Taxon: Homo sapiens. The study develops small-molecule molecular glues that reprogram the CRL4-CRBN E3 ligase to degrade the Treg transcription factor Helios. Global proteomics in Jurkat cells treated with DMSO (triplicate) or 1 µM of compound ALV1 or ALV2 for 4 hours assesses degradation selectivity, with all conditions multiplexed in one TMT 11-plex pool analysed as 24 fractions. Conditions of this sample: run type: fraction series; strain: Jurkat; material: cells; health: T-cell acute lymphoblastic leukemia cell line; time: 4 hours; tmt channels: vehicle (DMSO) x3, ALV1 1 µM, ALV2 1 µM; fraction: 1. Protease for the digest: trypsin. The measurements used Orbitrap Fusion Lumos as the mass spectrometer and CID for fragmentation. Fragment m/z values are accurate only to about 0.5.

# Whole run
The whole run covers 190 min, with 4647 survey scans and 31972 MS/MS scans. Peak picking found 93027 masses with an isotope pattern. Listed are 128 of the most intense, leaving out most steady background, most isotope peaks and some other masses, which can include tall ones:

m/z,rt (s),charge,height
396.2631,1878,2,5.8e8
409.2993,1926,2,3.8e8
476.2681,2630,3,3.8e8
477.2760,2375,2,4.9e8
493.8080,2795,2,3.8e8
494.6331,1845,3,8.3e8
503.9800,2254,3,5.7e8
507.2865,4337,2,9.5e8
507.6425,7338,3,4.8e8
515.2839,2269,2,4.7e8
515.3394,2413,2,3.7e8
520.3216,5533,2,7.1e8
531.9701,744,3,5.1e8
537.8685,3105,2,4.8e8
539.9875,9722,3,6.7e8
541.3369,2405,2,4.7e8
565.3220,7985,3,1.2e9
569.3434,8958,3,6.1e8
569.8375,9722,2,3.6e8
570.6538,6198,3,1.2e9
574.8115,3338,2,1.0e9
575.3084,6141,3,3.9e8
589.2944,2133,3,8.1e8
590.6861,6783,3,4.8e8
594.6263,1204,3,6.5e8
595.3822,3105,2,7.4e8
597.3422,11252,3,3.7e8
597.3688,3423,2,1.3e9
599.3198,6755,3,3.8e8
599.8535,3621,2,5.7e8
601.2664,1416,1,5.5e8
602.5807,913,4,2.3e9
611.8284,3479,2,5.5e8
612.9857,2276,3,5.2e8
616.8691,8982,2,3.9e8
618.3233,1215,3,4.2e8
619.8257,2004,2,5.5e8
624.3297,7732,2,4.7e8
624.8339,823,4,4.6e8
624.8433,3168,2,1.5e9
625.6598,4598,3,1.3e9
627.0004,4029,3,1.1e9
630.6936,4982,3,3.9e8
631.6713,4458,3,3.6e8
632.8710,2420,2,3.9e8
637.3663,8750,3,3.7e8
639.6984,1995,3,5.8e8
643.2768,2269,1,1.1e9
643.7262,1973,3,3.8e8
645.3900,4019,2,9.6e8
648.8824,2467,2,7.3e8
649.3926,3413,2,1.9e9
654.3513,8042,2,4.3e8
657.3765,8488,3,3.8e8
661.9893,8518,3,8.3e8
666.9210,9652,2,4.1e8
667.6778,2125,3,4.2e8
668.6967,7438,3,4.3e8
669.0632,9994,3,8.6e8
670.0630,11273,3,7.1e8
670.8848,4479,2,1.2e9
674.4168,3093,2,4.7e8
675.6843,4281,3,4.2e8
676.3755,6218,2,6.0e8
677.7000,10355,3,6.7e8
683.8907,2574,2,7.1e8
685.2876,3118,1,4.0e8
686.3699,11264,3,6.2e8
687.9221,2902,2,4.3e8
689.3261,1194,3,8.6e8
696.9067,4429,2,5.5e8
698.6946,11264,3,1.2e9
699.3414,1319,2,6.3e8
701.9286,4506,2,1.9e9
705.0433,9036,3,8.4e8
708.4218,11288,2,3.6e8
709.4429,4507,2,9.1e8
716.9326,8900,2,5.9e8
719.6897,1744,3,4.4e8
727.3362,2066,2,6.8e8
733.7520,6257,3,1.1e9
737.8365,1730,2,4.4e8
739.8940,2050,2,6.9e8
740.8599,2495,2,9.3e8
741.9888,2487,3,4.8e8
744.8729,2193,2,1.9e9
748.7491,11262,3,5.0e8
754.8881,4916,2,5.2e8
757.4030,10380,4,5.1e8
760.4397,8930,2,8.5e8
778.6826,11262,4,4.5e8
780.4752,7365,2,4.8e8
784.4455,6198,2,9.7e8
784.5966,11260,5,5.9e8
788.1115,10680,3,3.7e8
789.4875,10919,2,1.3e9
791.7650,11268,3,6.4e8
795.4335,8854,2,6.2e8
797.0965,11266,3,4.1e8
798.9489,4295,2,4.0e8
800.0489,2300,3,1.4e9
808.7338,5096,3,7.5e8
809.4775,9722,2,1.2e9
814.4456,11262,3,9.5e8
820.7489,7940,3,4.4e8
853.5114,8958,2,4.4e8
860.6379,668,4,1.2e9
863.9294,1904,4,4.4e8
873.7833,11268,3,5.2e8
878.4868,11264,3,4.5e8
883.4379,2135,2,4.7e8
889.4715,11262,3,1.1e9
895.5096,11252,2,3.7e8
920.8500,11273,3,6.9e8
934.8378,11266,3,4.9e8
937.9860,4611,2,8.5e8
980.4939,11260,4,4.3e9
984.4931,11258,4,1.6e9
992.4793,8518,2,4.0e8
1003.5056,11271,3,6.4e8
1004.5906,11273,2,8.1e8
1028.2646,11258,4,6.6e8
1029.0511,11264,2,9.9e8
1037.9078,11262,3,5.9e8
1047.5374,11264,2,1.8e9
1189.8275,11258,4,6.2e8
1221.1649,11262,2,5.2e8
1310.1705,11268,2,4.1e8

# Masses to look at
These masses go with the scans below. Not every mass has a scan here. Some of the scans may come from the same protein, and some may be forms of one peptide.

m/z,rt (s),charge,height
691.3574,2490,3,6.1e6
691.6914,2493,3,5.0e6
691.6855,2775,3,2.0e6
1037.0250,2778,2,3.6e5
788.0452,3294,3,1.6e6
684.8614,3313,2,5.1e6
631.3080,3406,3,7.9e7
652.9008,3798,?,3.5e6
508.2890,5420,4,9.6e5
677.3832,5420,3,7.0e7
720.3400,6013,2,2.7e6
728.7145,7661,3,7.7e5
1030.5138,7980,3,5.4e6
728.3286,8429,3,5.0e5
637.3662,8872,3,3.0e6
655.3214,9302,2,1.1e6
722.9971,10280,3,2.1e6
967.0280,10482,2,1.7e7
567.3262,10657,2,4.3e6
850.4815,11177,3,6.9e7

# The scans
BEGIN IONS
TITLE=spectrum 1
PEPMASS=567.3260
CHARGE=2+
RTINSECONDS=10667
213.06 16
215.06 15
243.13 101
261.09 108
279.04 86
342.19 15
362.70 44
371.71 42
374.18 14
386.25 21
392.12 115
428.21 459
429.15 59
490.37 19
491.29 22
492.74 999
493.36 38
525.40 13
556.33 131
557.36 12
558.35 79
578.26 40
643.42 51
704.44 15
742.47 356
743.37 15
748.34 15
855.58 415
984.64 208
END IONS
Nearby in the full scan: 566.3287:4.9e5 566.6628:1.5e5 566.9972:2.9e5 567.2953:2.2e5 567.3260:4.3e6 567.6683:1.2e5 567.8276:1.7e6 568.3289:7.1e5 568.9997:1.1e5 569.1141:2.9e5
Peptide matches: {"(tmt)-GVGISVLEM": "99%"}
Fragment ions: 279.04 = y2, 392.12 = y3, 491.29 = y4, 578.26 = y5, 386.25 = b2, 556.33 = b4, 643.42 = b5, 742.47 = b6, 855.58 = b7, 984.64 = b8, 261.09 = y2-H2O, 374.18 = y3-H2O, 558.35 = precursor-H2O^2+, 557.36 = b4 isotope, 743.37 = b6 isotope

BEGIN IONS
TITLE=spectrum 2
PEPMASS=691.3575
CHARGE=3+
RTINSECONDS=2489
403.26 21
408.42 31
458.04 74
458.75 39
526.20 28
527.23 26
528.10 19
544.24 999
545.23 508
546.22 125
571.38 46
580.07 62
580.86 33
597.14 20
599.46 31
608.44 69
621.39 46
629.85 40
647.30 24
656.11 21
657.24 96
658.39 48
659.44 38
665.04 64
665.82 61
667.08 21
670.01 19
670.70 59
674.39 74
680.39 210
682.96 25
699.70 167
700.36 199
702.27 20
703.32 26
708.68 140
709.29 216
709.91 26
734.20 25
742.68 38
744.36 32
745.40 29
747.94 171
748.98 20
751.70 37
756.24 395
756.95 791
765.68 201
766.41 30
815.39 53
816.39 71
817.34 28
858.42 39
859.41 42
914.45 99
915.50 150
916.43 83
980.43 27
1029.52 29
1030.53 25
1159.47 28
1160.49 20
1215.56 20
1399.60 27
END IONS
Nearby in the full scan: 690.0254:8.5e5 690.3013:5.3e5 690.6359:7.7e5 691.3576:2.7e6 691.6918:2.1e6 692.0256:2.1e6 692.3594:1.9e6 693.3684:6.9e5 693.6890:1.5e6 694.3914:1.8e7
Peptide matches: {"(tmt)-ATENGLVNGENSIPNGTR": "90%"}
Fragment ions: 544.24 = y5, 657.24 = y6, 744.36 = y7, 858.42 = y8, 702.27 = b5, 815.39 = b6, 914.45 = b7, 708.68 = b12^2+, 526.20 = y5-H2O, 756.24 = b13-H2O^2+, 699.70 = b12-H2O^2+ or b12-NH3^2+, 658.39 = y6 isotope

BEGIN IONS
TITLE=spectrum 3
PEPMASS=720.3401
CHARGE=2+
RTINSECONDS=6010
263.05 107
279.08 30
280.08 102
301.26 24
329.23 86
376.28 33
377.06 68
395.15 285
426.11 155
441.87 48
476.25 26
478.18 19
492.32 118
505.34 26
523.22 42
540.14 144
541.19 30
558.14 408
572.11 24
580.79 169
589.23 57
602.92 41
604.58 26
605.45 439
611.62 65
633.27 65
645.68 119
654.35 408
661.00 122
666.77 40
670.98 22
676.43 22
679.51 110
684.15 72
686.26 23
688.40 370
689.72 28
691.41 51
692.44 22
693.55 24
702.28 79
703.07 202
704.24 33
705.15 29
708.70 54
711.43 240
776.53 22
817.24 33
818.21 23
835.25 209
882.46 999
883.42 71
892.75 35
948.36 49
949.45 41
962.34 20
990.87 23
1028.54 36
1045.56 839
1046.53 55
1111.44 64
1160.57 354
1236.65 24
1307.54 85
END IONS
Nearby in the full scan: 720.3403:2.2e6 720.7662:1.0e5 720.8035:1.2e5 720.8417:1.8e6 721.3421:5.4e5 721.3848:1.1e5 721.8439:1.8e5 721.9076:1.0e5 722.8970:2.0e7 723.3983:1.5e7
Peptide matches: {"(tmt)-VYINYYDM(ox)N": "99%"}
Fragment ions: 280.08 = y2, 395.15 = y3, 558.14 = y4, 835.25 = y6, 948.36 = y7, 1111.44 = y8, 329.23 = b1, 492.32 = b2, 605.45 = b3, 882.46 = b5, 1045.56 = b6, 1160.57 = b7, 1307.54 = b8, 263.05 = y2-NH3, 377.06 = y3-H2O, 540.14 = y4-H2O, 817.24 = y6-H2O, 1028.54 = b6-NH3, 301.26 = a1, 691.41 = a4, 711.43 = precursor-H2O^2+, 883.42 = b5 isotope, 1046.53 = b6 isotope

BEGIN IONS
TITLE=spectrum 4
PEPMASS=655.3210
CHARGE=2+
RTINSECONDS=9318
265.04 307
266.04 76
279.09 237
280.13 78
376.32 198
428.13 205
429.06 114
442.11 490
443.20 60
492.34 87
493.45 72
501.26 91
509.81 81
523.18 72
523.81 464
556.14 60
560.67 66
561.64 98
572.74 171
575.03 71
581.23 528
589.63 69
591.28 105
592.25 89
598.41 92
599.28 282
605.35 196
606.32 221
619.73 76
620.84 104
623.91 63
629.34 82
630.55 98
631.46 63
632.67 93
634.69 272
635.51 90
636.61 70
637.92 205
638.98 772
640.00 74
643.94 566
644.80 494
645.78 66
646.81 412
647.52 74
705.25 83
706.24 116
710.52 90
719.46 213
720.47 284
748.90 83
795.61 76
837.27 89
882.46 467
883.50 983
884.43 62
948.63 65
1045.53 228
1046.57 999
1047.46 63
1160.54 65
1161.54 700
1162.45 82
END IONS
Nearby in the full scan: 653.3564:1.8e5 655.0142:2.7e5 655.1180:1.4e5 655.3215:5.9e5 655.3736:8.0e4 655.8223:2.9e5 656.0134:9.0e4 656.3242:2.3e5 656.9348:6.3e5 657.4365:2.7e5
Relative to scan 3, the neutral mass is about 130.04 Da lighter. The peaks in common include that scan's b2, b3, b5, b6 and b7. Shifted by that mass: that scan's y3 to 265.04 (y2 here), y4 to 428.13 (y3 here), y6 to 705.25 (y5 here).
Peptide matches: {"(tmt)-VYINYYDM": "85%"}
Fragment ions: 265.04 = y2, 428.13 = y3, 591.28 = y4, 705.25 = y5, 492.34 = b2, 605.35 = b3, 719.46 = b4, 882.46 = b5, 1045.53 = b6, 1160.54 = b7

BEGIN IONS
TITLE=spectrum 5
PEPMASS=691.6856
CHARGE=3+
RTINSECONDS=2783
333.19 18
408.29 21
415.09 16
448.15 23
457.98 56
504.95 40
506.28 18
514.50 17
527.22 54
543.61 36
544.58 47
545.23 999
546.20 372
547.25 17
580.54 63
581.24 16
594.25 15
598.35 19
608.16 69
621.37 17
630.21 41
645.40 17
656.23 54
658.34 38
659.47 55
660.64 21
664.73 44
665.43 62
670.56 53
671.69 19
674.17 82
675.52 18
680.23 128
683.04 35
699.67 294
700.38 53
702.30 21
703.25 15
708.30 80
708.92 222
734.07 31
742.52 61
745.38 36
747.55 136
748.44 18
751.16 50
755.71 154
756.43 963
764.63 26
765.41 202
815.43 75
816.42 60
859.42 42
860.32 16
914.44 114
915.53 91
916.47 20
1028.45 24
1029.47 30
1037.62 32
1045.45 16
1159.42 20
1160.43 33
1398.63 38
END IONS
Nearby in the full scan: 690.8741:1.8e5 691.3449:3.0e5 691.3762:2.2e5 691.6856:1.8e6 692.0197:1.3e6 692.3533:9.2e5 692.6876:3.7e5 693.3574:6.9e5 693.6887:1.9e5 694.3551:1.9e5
Compared with scan 2, the neutral mass is about 0.98 Da heavier. Shared peaks include scan 2's b5, b6, b7 and b12^2+.
Peptide matches: {"(tmt)-ATENGLVNGENSIPN(deam)GTR": "98%"}
Fragment ions: 448.15 = y4, 545.23 = y5, 658.34 = y6, 745.38 = y7, 859.42 = y8, 1045.45 = y10, 580.54 = y11^2+, 702.30 = b5, 815.43 = b6, 914.44 = b7, 664.73 = b11^2+, 708.30 = b12^2+, 527.22 = y5-H2O, 1398.63 = b12-NH3, 699.67 = b12-H2O^2+, 755.71 = b13-H2O^2+, 546.20 = y5 isotope, 860.32 = y8 isotope

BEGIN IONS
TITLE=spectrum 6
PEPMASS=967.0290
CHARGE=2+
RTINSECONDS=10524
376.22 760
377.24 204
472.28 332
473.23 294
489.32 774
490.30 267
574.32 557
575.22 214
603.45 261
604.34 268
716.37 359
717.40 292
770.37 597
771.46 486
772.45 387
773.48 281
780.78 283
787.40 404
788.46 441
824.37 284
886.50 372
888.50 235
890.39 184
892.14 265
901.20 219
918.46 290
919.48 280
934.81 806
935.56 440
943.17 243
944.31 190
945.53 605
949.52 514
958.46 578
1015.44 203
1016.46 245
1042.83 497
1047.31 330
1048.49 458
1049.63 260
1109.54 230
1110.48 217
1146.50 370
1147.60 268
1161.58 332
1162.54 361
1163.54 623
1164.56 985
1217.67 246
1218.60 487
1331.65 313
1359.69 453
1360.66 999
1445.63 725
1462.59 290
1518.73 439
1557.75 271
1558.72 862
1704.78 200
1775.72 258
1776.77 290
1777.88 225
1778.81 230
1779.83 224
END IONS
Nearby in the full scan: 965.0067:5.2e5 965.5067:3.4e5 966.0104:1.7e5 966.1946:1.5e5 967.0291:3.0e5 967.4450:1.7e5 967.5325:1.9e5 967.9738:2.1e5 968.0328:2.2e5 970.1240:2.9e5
Peptide matches: {"(tmt)-LEMIAMENPADLK(tmt)": "99%"}
Fragment ions: 376.22 = y1, 489.32 = y2, 604.34 = y3, 772.45 = y5, 886.50 = y6, 1015.44 = y7, 1146.50 = y8, 1217.67 = y9, 472.28 = b2, 603.45 = b3, 716.37 = b4, 787.40 = b5, 918.46 = b6, 1161.58 = b8, 1557.75 = b12, 958.46 = precursor-H2O^2+, 377.24 = y1 isotope, 490.30 = y2 isotope, 1147.60 = y8 isotope

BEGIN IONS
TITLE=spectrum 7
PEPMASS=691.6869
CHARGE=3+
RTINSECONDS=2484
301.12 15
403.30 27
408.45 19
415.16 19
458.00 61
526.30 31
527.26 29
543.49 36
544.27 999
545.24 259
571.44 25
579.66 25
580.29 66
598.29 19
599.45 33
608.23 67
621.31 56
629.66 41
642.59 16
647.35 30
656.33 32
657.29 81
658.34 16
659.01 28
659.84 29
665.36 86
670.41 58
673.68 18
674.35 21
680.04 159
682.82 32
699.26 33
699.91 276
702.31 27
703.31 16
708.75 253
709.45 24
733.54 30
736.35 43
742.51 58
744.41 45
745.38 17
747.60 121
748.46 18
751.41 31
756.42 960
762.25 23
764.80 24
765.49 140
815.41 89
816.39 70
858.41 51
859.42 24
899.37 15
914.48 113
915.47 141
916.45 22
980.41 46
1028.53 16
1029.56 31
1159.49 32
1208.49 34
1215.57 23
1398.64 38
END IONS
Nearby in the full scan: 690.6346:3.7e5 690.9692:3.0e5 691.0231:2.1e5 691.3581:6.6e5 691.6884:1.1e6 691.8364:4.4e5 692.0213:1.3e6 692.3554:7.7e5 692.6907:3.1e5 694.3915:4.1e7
Same precursor as scan 5, but 5 min earlier. A modification may sit on another residue here, which would move the fragments between the two sites. The peaks in common include that scan's b5, b6, b7, b12^2+ and y11^2+.
Peptide matches: {"(tmt)-ATENGLVN(deam)GENSIPNGTR": "80%", "(tmt)-ATEN(deam)GLVNGENSIPNGTR": "10%"}
Fragment ions under the best match: 544.27 = y5, 657.29 = y6, 744.41 = y7, 858.41 = y8, 1159.49 = y11, 580.29 = y11^2+, 702.31 = b5, 815.41 = b6, 914.48 = b7, 1029.56 = b8, 1215.57 = b10, 608.23 = b10^2+, 665.36 = b11^2+, 708.75 = b12^2+, 765.49 = b13^2+, 526.30 = y5-H2O, 599.45 = b10-H2O^2+, 656.33 = b11-H2O^2+, 1398.64 = b12-H2O, 699.91 = b12-H2O^2+, 756.42 = b13-H2O^2+, 674.35 = a5, 545.24 = y5 isotope, 658.34 = y6 isotope, 703.31 = b5 isotope, 745.38 = y7 isotope, 859.42 = y8 isotope

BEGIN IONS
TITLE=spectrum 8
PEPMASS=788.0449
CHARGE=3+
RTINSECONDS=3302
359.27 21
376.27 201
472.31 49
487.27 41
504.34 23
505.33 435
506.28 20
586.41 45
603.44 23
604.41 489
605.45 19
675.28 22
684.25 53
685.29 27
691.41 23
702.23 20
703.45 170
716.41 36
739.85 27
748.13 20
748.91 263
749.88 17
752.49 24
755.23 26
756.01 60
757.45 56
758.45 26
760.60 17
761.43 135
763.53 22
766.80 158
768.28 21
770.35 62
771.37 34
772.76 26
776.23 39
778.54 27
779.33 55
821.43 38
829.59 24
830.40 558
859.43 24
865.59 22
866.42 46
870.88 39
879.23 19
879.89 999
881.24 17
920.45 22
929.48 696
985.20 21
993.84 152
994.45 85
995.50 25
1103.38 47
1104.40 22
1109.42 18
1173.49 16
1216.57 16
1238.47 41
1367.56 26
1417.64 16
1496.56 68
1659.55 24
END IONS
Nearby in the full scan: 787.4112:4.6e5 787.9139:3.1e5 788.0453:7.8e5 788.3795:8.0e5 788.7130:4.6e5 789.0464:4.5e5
Peptide matches: {"(tmt)-TADSSSSEDEEEYVVEK(tmt)": "99%"}
Fragment ions: 376.27 = y1, 505.33 = y2, 604.41 = y3, 703.45 = y4, 866.42 = y5, 691.41 = b5, 994.45 = b8, 1109.42 = b9, 1238.47 = b10, 1367.56 = b11, 684.25 = b11^2+, 1496.56 = b12, 748.91 = b12^2+, 1659.55 = b13, 830.40 = b13^2+, 929.48 = b15^2+, 993.84 = b16^2+, 359.27 = y1-NH3, 487.27 = y2-H2O, 761.43 = b6-NH3, 675.28 = b11-H2O^2+, 739.85 = b12-H2O^2+, 821.43 = b13-H2O^2+, 920.45 = b15-H2O^2+, 879.89 = y13^2+ or b14^2+, 506.28 = y2 isotope, 605.45 = y3 isotope

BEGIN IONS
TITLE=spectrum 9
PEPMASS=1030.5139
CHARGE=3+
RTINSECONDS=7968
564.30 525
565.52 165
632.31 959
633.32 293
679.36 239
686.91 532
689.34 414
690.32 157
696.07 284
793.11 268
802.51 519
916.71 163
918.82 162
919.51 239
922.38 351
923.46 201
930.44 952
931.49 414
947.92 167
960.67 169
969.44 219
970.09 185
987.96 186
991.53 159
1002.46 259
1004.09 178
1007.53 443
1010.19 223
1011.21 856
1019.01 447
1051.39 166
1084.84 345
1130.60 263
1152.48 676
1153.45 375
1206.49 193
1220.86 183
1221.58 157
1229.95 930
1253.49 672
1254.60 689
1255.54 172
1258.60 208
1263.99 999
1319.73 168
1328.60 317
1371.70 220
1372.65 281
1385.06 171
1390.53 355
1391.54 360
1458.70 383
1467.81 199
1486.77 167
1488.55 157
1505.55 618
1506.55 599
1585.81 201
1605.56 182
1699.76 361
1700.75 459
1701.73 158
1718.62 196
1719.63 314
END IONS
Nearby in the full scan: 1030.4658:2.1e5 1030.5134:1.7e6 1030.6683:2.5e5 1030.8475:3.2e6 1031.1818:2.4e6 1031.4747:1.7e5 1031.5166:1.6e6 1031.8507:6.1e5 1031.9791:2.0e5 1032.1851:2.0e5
Peptide matches: {"(tmt)-STVDGLQVTQLNVDHTTENEDELFR": "99%"}
Fragment ions: 564.30 = y4, 679.36 = y5, 922.38 = y7, 1051.39 = y8, 1152.48 = y9, 1253.49 = y10, 1390.53 = y11, 696.07 = y11^2+, 1505.55 = y12, 1718.62 = y14, 916.71 = y15^2+, 1229.95 = y21^2+, 632.31 = b4, 689.34 = b5, 930.44 = b7, 1130.60 = b9, 1258.60 = b10, 1371.70 = b11, 793.11 = b13^2+, 1699.76 = b14, 918.82 = b15^2+, 969.44 = b16^2+, 1084.84 = b18^2+, 1206.49 = b20^2+, 1263.99 = b21^2+, 1328.60 = b22^2+, 1385.06 = b23^2+, 1458.70 = b24^2+, 1372.65 = y11-H2O, 1488.55 = y12-NH3, 960.67 = b16-H2O^2+, 1254.60 = b21-H2O^2+, 802.51 = b6 or y13^2+, 633.32 = b4 isotope, 690.32 = b5 isotope, 923.46 = y7 isotope, 931.49 = b7 isotope, 1153.45 = y9 isotope, 1391.54 = y11 isotope, 1506.55 = y12 isotope

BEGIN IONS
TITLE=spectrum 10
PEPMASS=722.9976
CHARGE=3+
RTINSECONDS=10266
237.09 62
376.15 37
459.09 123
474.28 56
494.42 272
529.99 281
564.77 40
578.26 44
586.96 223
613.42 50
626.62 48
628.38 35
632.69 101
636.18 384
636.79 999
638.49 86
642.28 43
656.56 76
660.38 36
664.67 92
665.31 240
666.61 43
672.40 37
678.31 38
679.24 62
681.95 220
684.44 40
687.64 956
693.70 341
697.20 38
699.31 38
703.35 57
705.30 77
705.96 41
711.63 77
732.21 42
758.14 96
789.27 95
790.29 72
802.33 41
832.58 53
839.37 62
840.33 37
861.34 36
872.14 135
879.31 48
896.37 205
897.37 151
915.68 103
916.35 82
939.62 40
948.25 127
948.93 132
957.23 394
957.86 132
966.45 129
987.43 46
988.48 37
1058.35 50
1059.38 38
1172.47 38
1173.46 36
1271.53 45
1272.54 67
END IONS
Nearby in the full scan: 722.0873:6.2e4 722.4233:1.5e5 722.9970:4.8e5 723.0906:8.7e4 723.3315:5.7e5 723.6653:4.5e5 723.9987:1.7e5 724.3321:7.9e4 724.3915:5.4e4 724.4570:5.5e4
Peptide matches: {"(tmt)-YYDMNAANVGWNNSTFA": "90%"}
Fragment ions: 237.09 = y2, 839.37 = y7, 896.37 = y8, 802.33 = b4, 916.35 = b5, 987.43 = b6, 494.42 = b6^2+, 1058.35 = b7, 529.99 = b7^2+, 1172.47 = b8, 586.96 = b8^2+, 1271.53 = b9, 636.79 = b9^2+, 665.31 = b10^2+, 758.14 = b11^2+, 872.14 = b13^2+, 915.68 = b14^2+, 957.23 = b15-H2O^2+, 840.33 = y7 isotope, 897.37 = y8 isotope, 988.48 = b6 isotope, 1059.38 = b7 isotope

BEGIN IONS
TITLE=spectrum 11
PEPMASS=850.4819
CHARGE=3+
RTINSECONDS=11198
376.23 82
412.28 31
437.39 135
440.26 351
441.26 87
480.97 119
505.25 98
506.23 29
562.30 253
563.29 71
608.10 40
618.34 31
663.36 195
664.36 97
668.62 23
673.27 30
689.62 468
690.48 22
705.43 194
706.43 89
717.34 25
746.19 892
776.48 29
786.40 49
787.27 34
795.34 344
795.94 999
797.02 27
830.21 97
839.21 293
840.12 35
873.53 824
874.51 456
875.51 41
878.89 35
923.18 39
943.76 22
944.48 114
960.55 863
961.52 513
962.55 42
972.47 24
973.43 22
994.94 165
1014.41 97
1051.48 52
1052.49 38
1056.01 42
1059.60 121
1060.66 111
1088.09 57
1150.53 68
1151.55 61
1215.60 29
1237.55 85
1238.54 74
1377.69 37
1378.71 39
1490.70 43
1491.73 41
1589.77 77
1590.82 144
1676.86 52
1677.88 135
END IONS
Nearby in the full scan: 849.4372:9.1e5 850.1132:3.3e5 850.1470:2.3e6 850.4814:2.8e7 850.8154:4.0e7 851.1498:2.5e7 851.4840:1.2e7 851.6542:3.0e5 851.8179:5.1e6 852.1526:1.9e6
Peptide matches: not identified

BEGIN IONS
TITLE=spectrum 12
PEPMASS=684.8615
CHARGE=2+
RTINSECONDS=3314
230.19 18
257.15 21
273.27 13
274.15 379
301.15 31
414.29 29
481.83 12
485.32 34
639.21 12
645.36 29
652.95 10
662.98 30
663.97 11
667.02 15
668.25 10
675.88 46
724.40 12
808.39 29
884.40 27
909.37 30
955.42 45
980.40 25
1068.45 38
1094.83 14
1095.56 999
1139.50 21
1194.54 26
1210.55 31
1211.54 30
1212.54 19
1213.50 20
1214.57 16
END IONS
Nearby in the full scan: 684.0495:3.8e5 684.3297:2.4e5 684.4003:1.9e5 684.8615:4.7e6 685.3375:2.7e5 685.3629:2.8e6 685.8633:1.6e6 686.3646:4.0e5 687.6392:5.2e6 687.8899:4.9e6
Peptide matches: {"(tmt)-ALAC(cam)YTADVR": "99%"}
Fragment ions: 274.15 = y2, 884.40 = y7, 955.42 = y8, 1068.45 = y9, 301.15 = b1, 414.29 = b2, 485.32 = b3, 645.36 = b4, 808.39 = b5, 909.37 = b6, 980.40 = b7, 1095.56 = b8, 1194.54 = b9, 257.15 = y2-NH3, 675.88 = precursor-H2O^2+

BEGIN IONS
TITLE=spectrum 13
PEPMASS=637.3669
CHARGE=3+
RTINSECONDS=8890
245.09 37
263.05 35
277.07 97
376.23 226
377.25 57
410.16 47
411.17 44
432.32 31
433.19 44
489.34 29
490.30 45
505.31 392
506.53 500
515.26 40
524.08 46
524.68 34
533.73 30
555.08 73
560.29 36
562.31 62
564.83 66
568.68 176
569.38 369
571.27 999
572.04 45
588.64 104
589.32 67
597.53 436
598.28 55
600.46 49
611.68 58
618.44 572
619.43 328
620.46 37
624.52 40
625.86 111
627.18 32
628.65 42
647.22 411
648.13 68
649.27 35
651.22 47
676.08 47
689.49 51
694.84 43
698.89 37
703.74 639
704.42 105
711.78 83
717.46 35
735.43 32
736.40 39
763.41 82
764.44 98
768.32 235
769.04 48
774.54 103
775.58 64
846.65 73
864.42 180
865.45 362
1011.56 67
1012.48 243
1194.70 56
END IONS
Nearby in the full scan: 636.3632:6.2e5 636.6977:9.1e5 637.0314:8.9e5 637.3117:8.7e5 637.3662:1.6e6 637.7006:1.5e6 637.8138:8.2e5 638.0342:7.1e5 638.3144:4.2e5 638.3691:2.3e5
Peptide matches: {"(tmt)-C(cam)FLLTSNAGVIEK(tmt)": "99%"}
Fragment ions: 376.23 = y1, 505.31 = y2, 618.44 = y3, 717.46 = y4, 774.54 = y5, 763.41 = b4, 864.42 = b5, 568.68 = b8^2+, 597.53 = b9^2+, 647.22 = b10^2+, 703.74 = b11^2+, 768.32 = b12^2+, 600.46 = y3-H2O, 735.43 = a4, 377.25 = y1 isotope, 775.58 = y5 isotope

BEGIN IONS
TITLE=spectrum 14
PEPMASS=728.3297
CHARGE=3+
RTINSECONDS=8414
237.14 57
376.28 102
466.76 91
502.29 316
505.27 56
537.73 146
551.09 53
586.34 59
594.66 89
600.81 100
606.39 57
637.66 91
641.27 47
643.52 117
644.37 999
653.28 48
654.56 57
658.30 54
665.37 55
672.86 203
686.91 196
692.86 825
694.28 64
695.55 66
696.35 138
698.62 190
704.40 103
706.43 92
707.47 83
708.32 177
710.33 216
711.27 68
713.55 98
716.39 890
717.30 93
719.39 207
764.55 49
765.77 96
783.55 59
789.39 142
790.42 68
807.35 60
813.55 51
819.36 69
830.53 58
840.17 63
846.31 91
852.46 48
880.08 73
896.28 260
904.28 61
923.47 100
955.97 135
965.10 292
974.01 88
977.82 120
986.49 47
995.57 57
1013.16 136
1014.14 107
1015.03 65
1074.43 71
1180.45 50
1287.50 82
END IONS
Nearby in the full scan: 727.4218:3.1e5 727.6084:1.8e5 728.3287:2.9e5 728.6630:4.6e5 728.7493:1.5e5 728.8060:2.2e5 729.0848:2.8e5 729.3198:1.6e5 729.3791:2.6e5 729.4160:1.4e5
Relative to scan 10, this peptide measures about 16.00 Da heavier. Recurring here: that scan's y2 and y8. Shifted by that mass, divided by the ion's charge: that scan's b6^2+ to 502.29, b7 to 1074.43, b8^2+ to 594.66, b9 to 1287.50, b9^2+ to 644.37.
Peptide matches: {"(tmt)-YYDM(ox)NAANVGWNNSTFA": "90%"}
Fragment ions: 237.14 = y2, 896.28 = y8, 995.57 = y9, 1180.45 = y11, 466.76 = b5^2+, 502.29 = b6^2+, 1074.43 = b7, 594.66 = b8^2+, 1287.50 = b9, 644.37 = b9^2+, 672.86 = b10^2+, 765.77 = b11^2+, 880.08 = b13^2+, 923.47 = b14^2+, 974.01 = b15^2+, 986.49 = b6-NH3, 965.10 = b15-H2O^2+

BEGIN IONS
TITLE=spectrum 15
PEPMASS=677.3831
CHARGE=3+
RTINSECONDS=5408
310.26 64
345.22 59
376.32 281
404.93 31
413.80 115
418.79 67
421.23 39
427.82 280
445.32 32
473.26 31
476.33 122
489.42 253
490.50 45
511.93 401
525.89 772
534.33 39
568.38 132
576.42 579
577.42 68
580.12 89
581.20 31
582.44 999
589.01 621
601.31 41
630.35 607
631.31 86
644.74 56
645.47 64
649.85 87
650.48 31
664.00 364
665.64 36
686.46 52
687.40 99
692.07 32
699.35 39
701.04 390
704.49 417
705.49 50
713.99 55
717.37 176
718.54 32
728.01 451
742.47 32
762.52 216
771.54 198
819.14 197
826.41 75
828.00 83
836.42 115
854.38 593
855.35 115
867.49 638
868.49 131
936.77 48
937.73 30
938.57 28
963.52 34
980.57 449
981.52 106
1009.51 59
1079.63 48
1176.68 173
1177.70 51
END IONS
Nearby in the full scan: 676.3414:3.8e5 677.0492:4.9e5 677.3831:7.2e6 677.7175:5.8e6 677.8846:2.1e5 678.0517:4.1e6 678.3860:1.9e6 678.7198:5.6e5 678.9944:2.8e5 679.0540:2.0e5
Peptide matches: {"(tmt)-DLGDSHPVLYQSLK(tmt)": "99%"}
Fragment ions: 376.32 = y1, 489.42 = y2, 576.42 = y3, 704.49 = y4, 867.49 = y5, 980.57 = y6, 1079.63 = y7, 1176.68 = y8, 589.01 = y8^2+, 701.04 = y10^2+, 345.22 = b1, 630.35 = b4, 717.37 = b5, 854.38 = b6, 427.82 = b6^2+, 476.33 = b7^2+, 525.89 = b8^2+, 582.44 = b9^2+, 664.00 = b10^2+, 728.01 = b11^2+, 771.54 = b12^2+, 828.00 = b13^2+, 686.46 = y4-H2O, 687.40 = y4-NH3, 699.35 = b5-H2O, 836.42 = b6-H2O, 762.52 = b12-H2O^2+, 819.14 = b13-H2O^2+, 826.41 = a6, 490.50 = y2 isotope, 577.42 = y3 isotope, 631.31 = b4 isotope, 705.49 = y4 isotope, 718.54 = b5 isotope, 855.35 = b6 isotope, 868.49 = y5 isotope, 981.52 = y6 isotope, 1177.70 = y8 isotope

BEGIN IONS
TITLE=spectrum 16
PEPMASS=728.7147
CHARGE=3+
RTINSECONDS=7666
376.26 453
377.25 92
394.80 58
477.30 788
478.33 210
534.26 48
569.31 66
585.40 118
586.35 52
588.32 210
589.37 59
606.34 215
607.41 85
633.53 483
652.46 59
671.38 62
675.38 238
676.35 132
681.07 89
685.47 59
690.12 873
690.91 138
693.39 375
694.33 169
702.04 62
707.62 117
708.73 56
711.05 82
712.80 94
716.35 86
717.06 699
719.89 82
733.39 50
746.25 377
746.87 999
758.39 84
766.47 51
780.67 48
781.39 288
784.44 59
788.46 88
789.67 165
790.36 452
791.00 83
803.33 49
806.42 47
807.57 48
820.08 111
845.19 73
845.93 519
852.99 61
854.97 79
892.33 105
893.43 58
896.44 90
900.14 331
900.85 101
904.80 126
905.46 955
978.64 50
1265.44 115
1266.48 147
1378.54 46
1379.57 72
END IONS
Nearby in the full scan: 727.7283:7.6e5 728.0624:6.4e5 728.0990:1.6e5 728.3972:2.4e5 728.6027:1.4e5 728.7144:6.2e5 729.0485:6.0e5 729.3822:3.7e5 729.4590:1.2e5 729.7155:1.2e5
Peptide matches: {"(tmt)-QQVFC(cam)DEELLSETK(tmt)": "99%"}
Fragment ions: 376.26 = y1, 477.30 = y2, 606.34 = y3, 693.39 = y4, 806.42 = y5, 585.40 = b3, 892.33 = b5, 1265.44 = b8, 633.53 = b8^2+, 1378.54 = b9, 690.12 = b9^2+, 746.25 = b10^2+, 790.36 = b11^2+, 588.32 = y3-H2O, 675.38 = y4-H2O, 788.46 = y5-H2O, 681.07 = b9-H2O^2+, 904.80 = b13^2+ or y13-H2O^2+, 377.25 = y1 isotope, 478.33 = y2 isotope, 586.35 = b3 isotope, 607.41 = y3 isotope, 694.33 = y4 isotope, 893.43 = b5 isotope

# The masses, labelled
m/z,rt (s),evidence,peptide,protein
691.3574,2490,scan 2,(tmt)-ATENGLVNGENSIPNGTR,SETD3
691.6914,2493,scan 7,(tmt)-ATENGLVN(deam)GENSIPNGTR (site uncertain),SETD3
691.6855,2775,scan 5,(tmt)-ATENGLVNGENSIPN(deam)GTR,SETD3
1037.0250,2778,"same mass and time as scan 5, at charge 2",(tmt)-ATENGLVNGENSIPN(deam)GTR,SETD3
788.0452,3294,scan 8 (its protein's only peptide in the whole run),(tmt)-TADSSSSEDEEEYVVEK(tmt),CBX5 (rests on one peptide)
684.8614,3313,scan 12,(tmt)-ALAC(cam)YTADVR,RIGI
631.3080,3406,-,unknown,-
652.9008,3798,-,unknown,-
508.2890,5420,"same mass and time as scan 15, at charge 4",(tmt)-DLGDSHPVLYQSLK(tmt),UBE3A
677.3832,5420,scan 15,(tmt)-DLGDSHPVLYQSLK(tmt),UBE3A
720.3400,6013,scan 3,(tmt)-VYINYYDM(ox)N,MIF
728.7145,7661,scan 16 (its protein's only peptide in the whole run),(tmt)-QQVFC(cam)DEELLSETK(tmt),SETDB2 (rests on one peptide)
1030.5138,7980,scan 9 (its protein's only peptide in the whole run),(tmt)-STVDGLQVTQLNVDHTTENEDELFR,TAB1 (rests on one peptide)
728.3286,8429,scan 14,(tmt)-YYDM(ox)NAANVGWNNSTFA,MIF
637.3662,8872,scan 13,(tmt)-C(cam)FLLTSNAGVIEK(tmt),RIGI
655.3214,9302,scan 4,(tmt)-VYINYYDM,MIF
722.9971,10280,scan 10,(tmt)-YYDMNAANVGWNNSTFA,MIF
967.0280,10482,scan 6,(tmt)-LEMIAMENPADLK(tmt),UBE3A
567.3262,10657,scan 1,(tmt)-GVGISVLEM,PSAT1
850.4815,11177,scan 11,unknown,-

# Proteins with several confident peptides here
- Scans 3, 4, 10 and 14: 3 peptides of Macrophage migration inhibitory factor (MIF, P14174). These scans cover residues 95-115 of its 115 residues.
- Scans 6 and 15: 2 peptides of Ubiquitin-protein ligase E3A (UBE3A, Q05086). These scans cover residues 540-552 and 650-663 of its 875 residues.
- Scans 12 and 13: 2 peptides of Antiviral innate immune response receptor RIG-I (RIGI, O95786). These scans cover residues 738-750 and 815-824 of its 925 residues.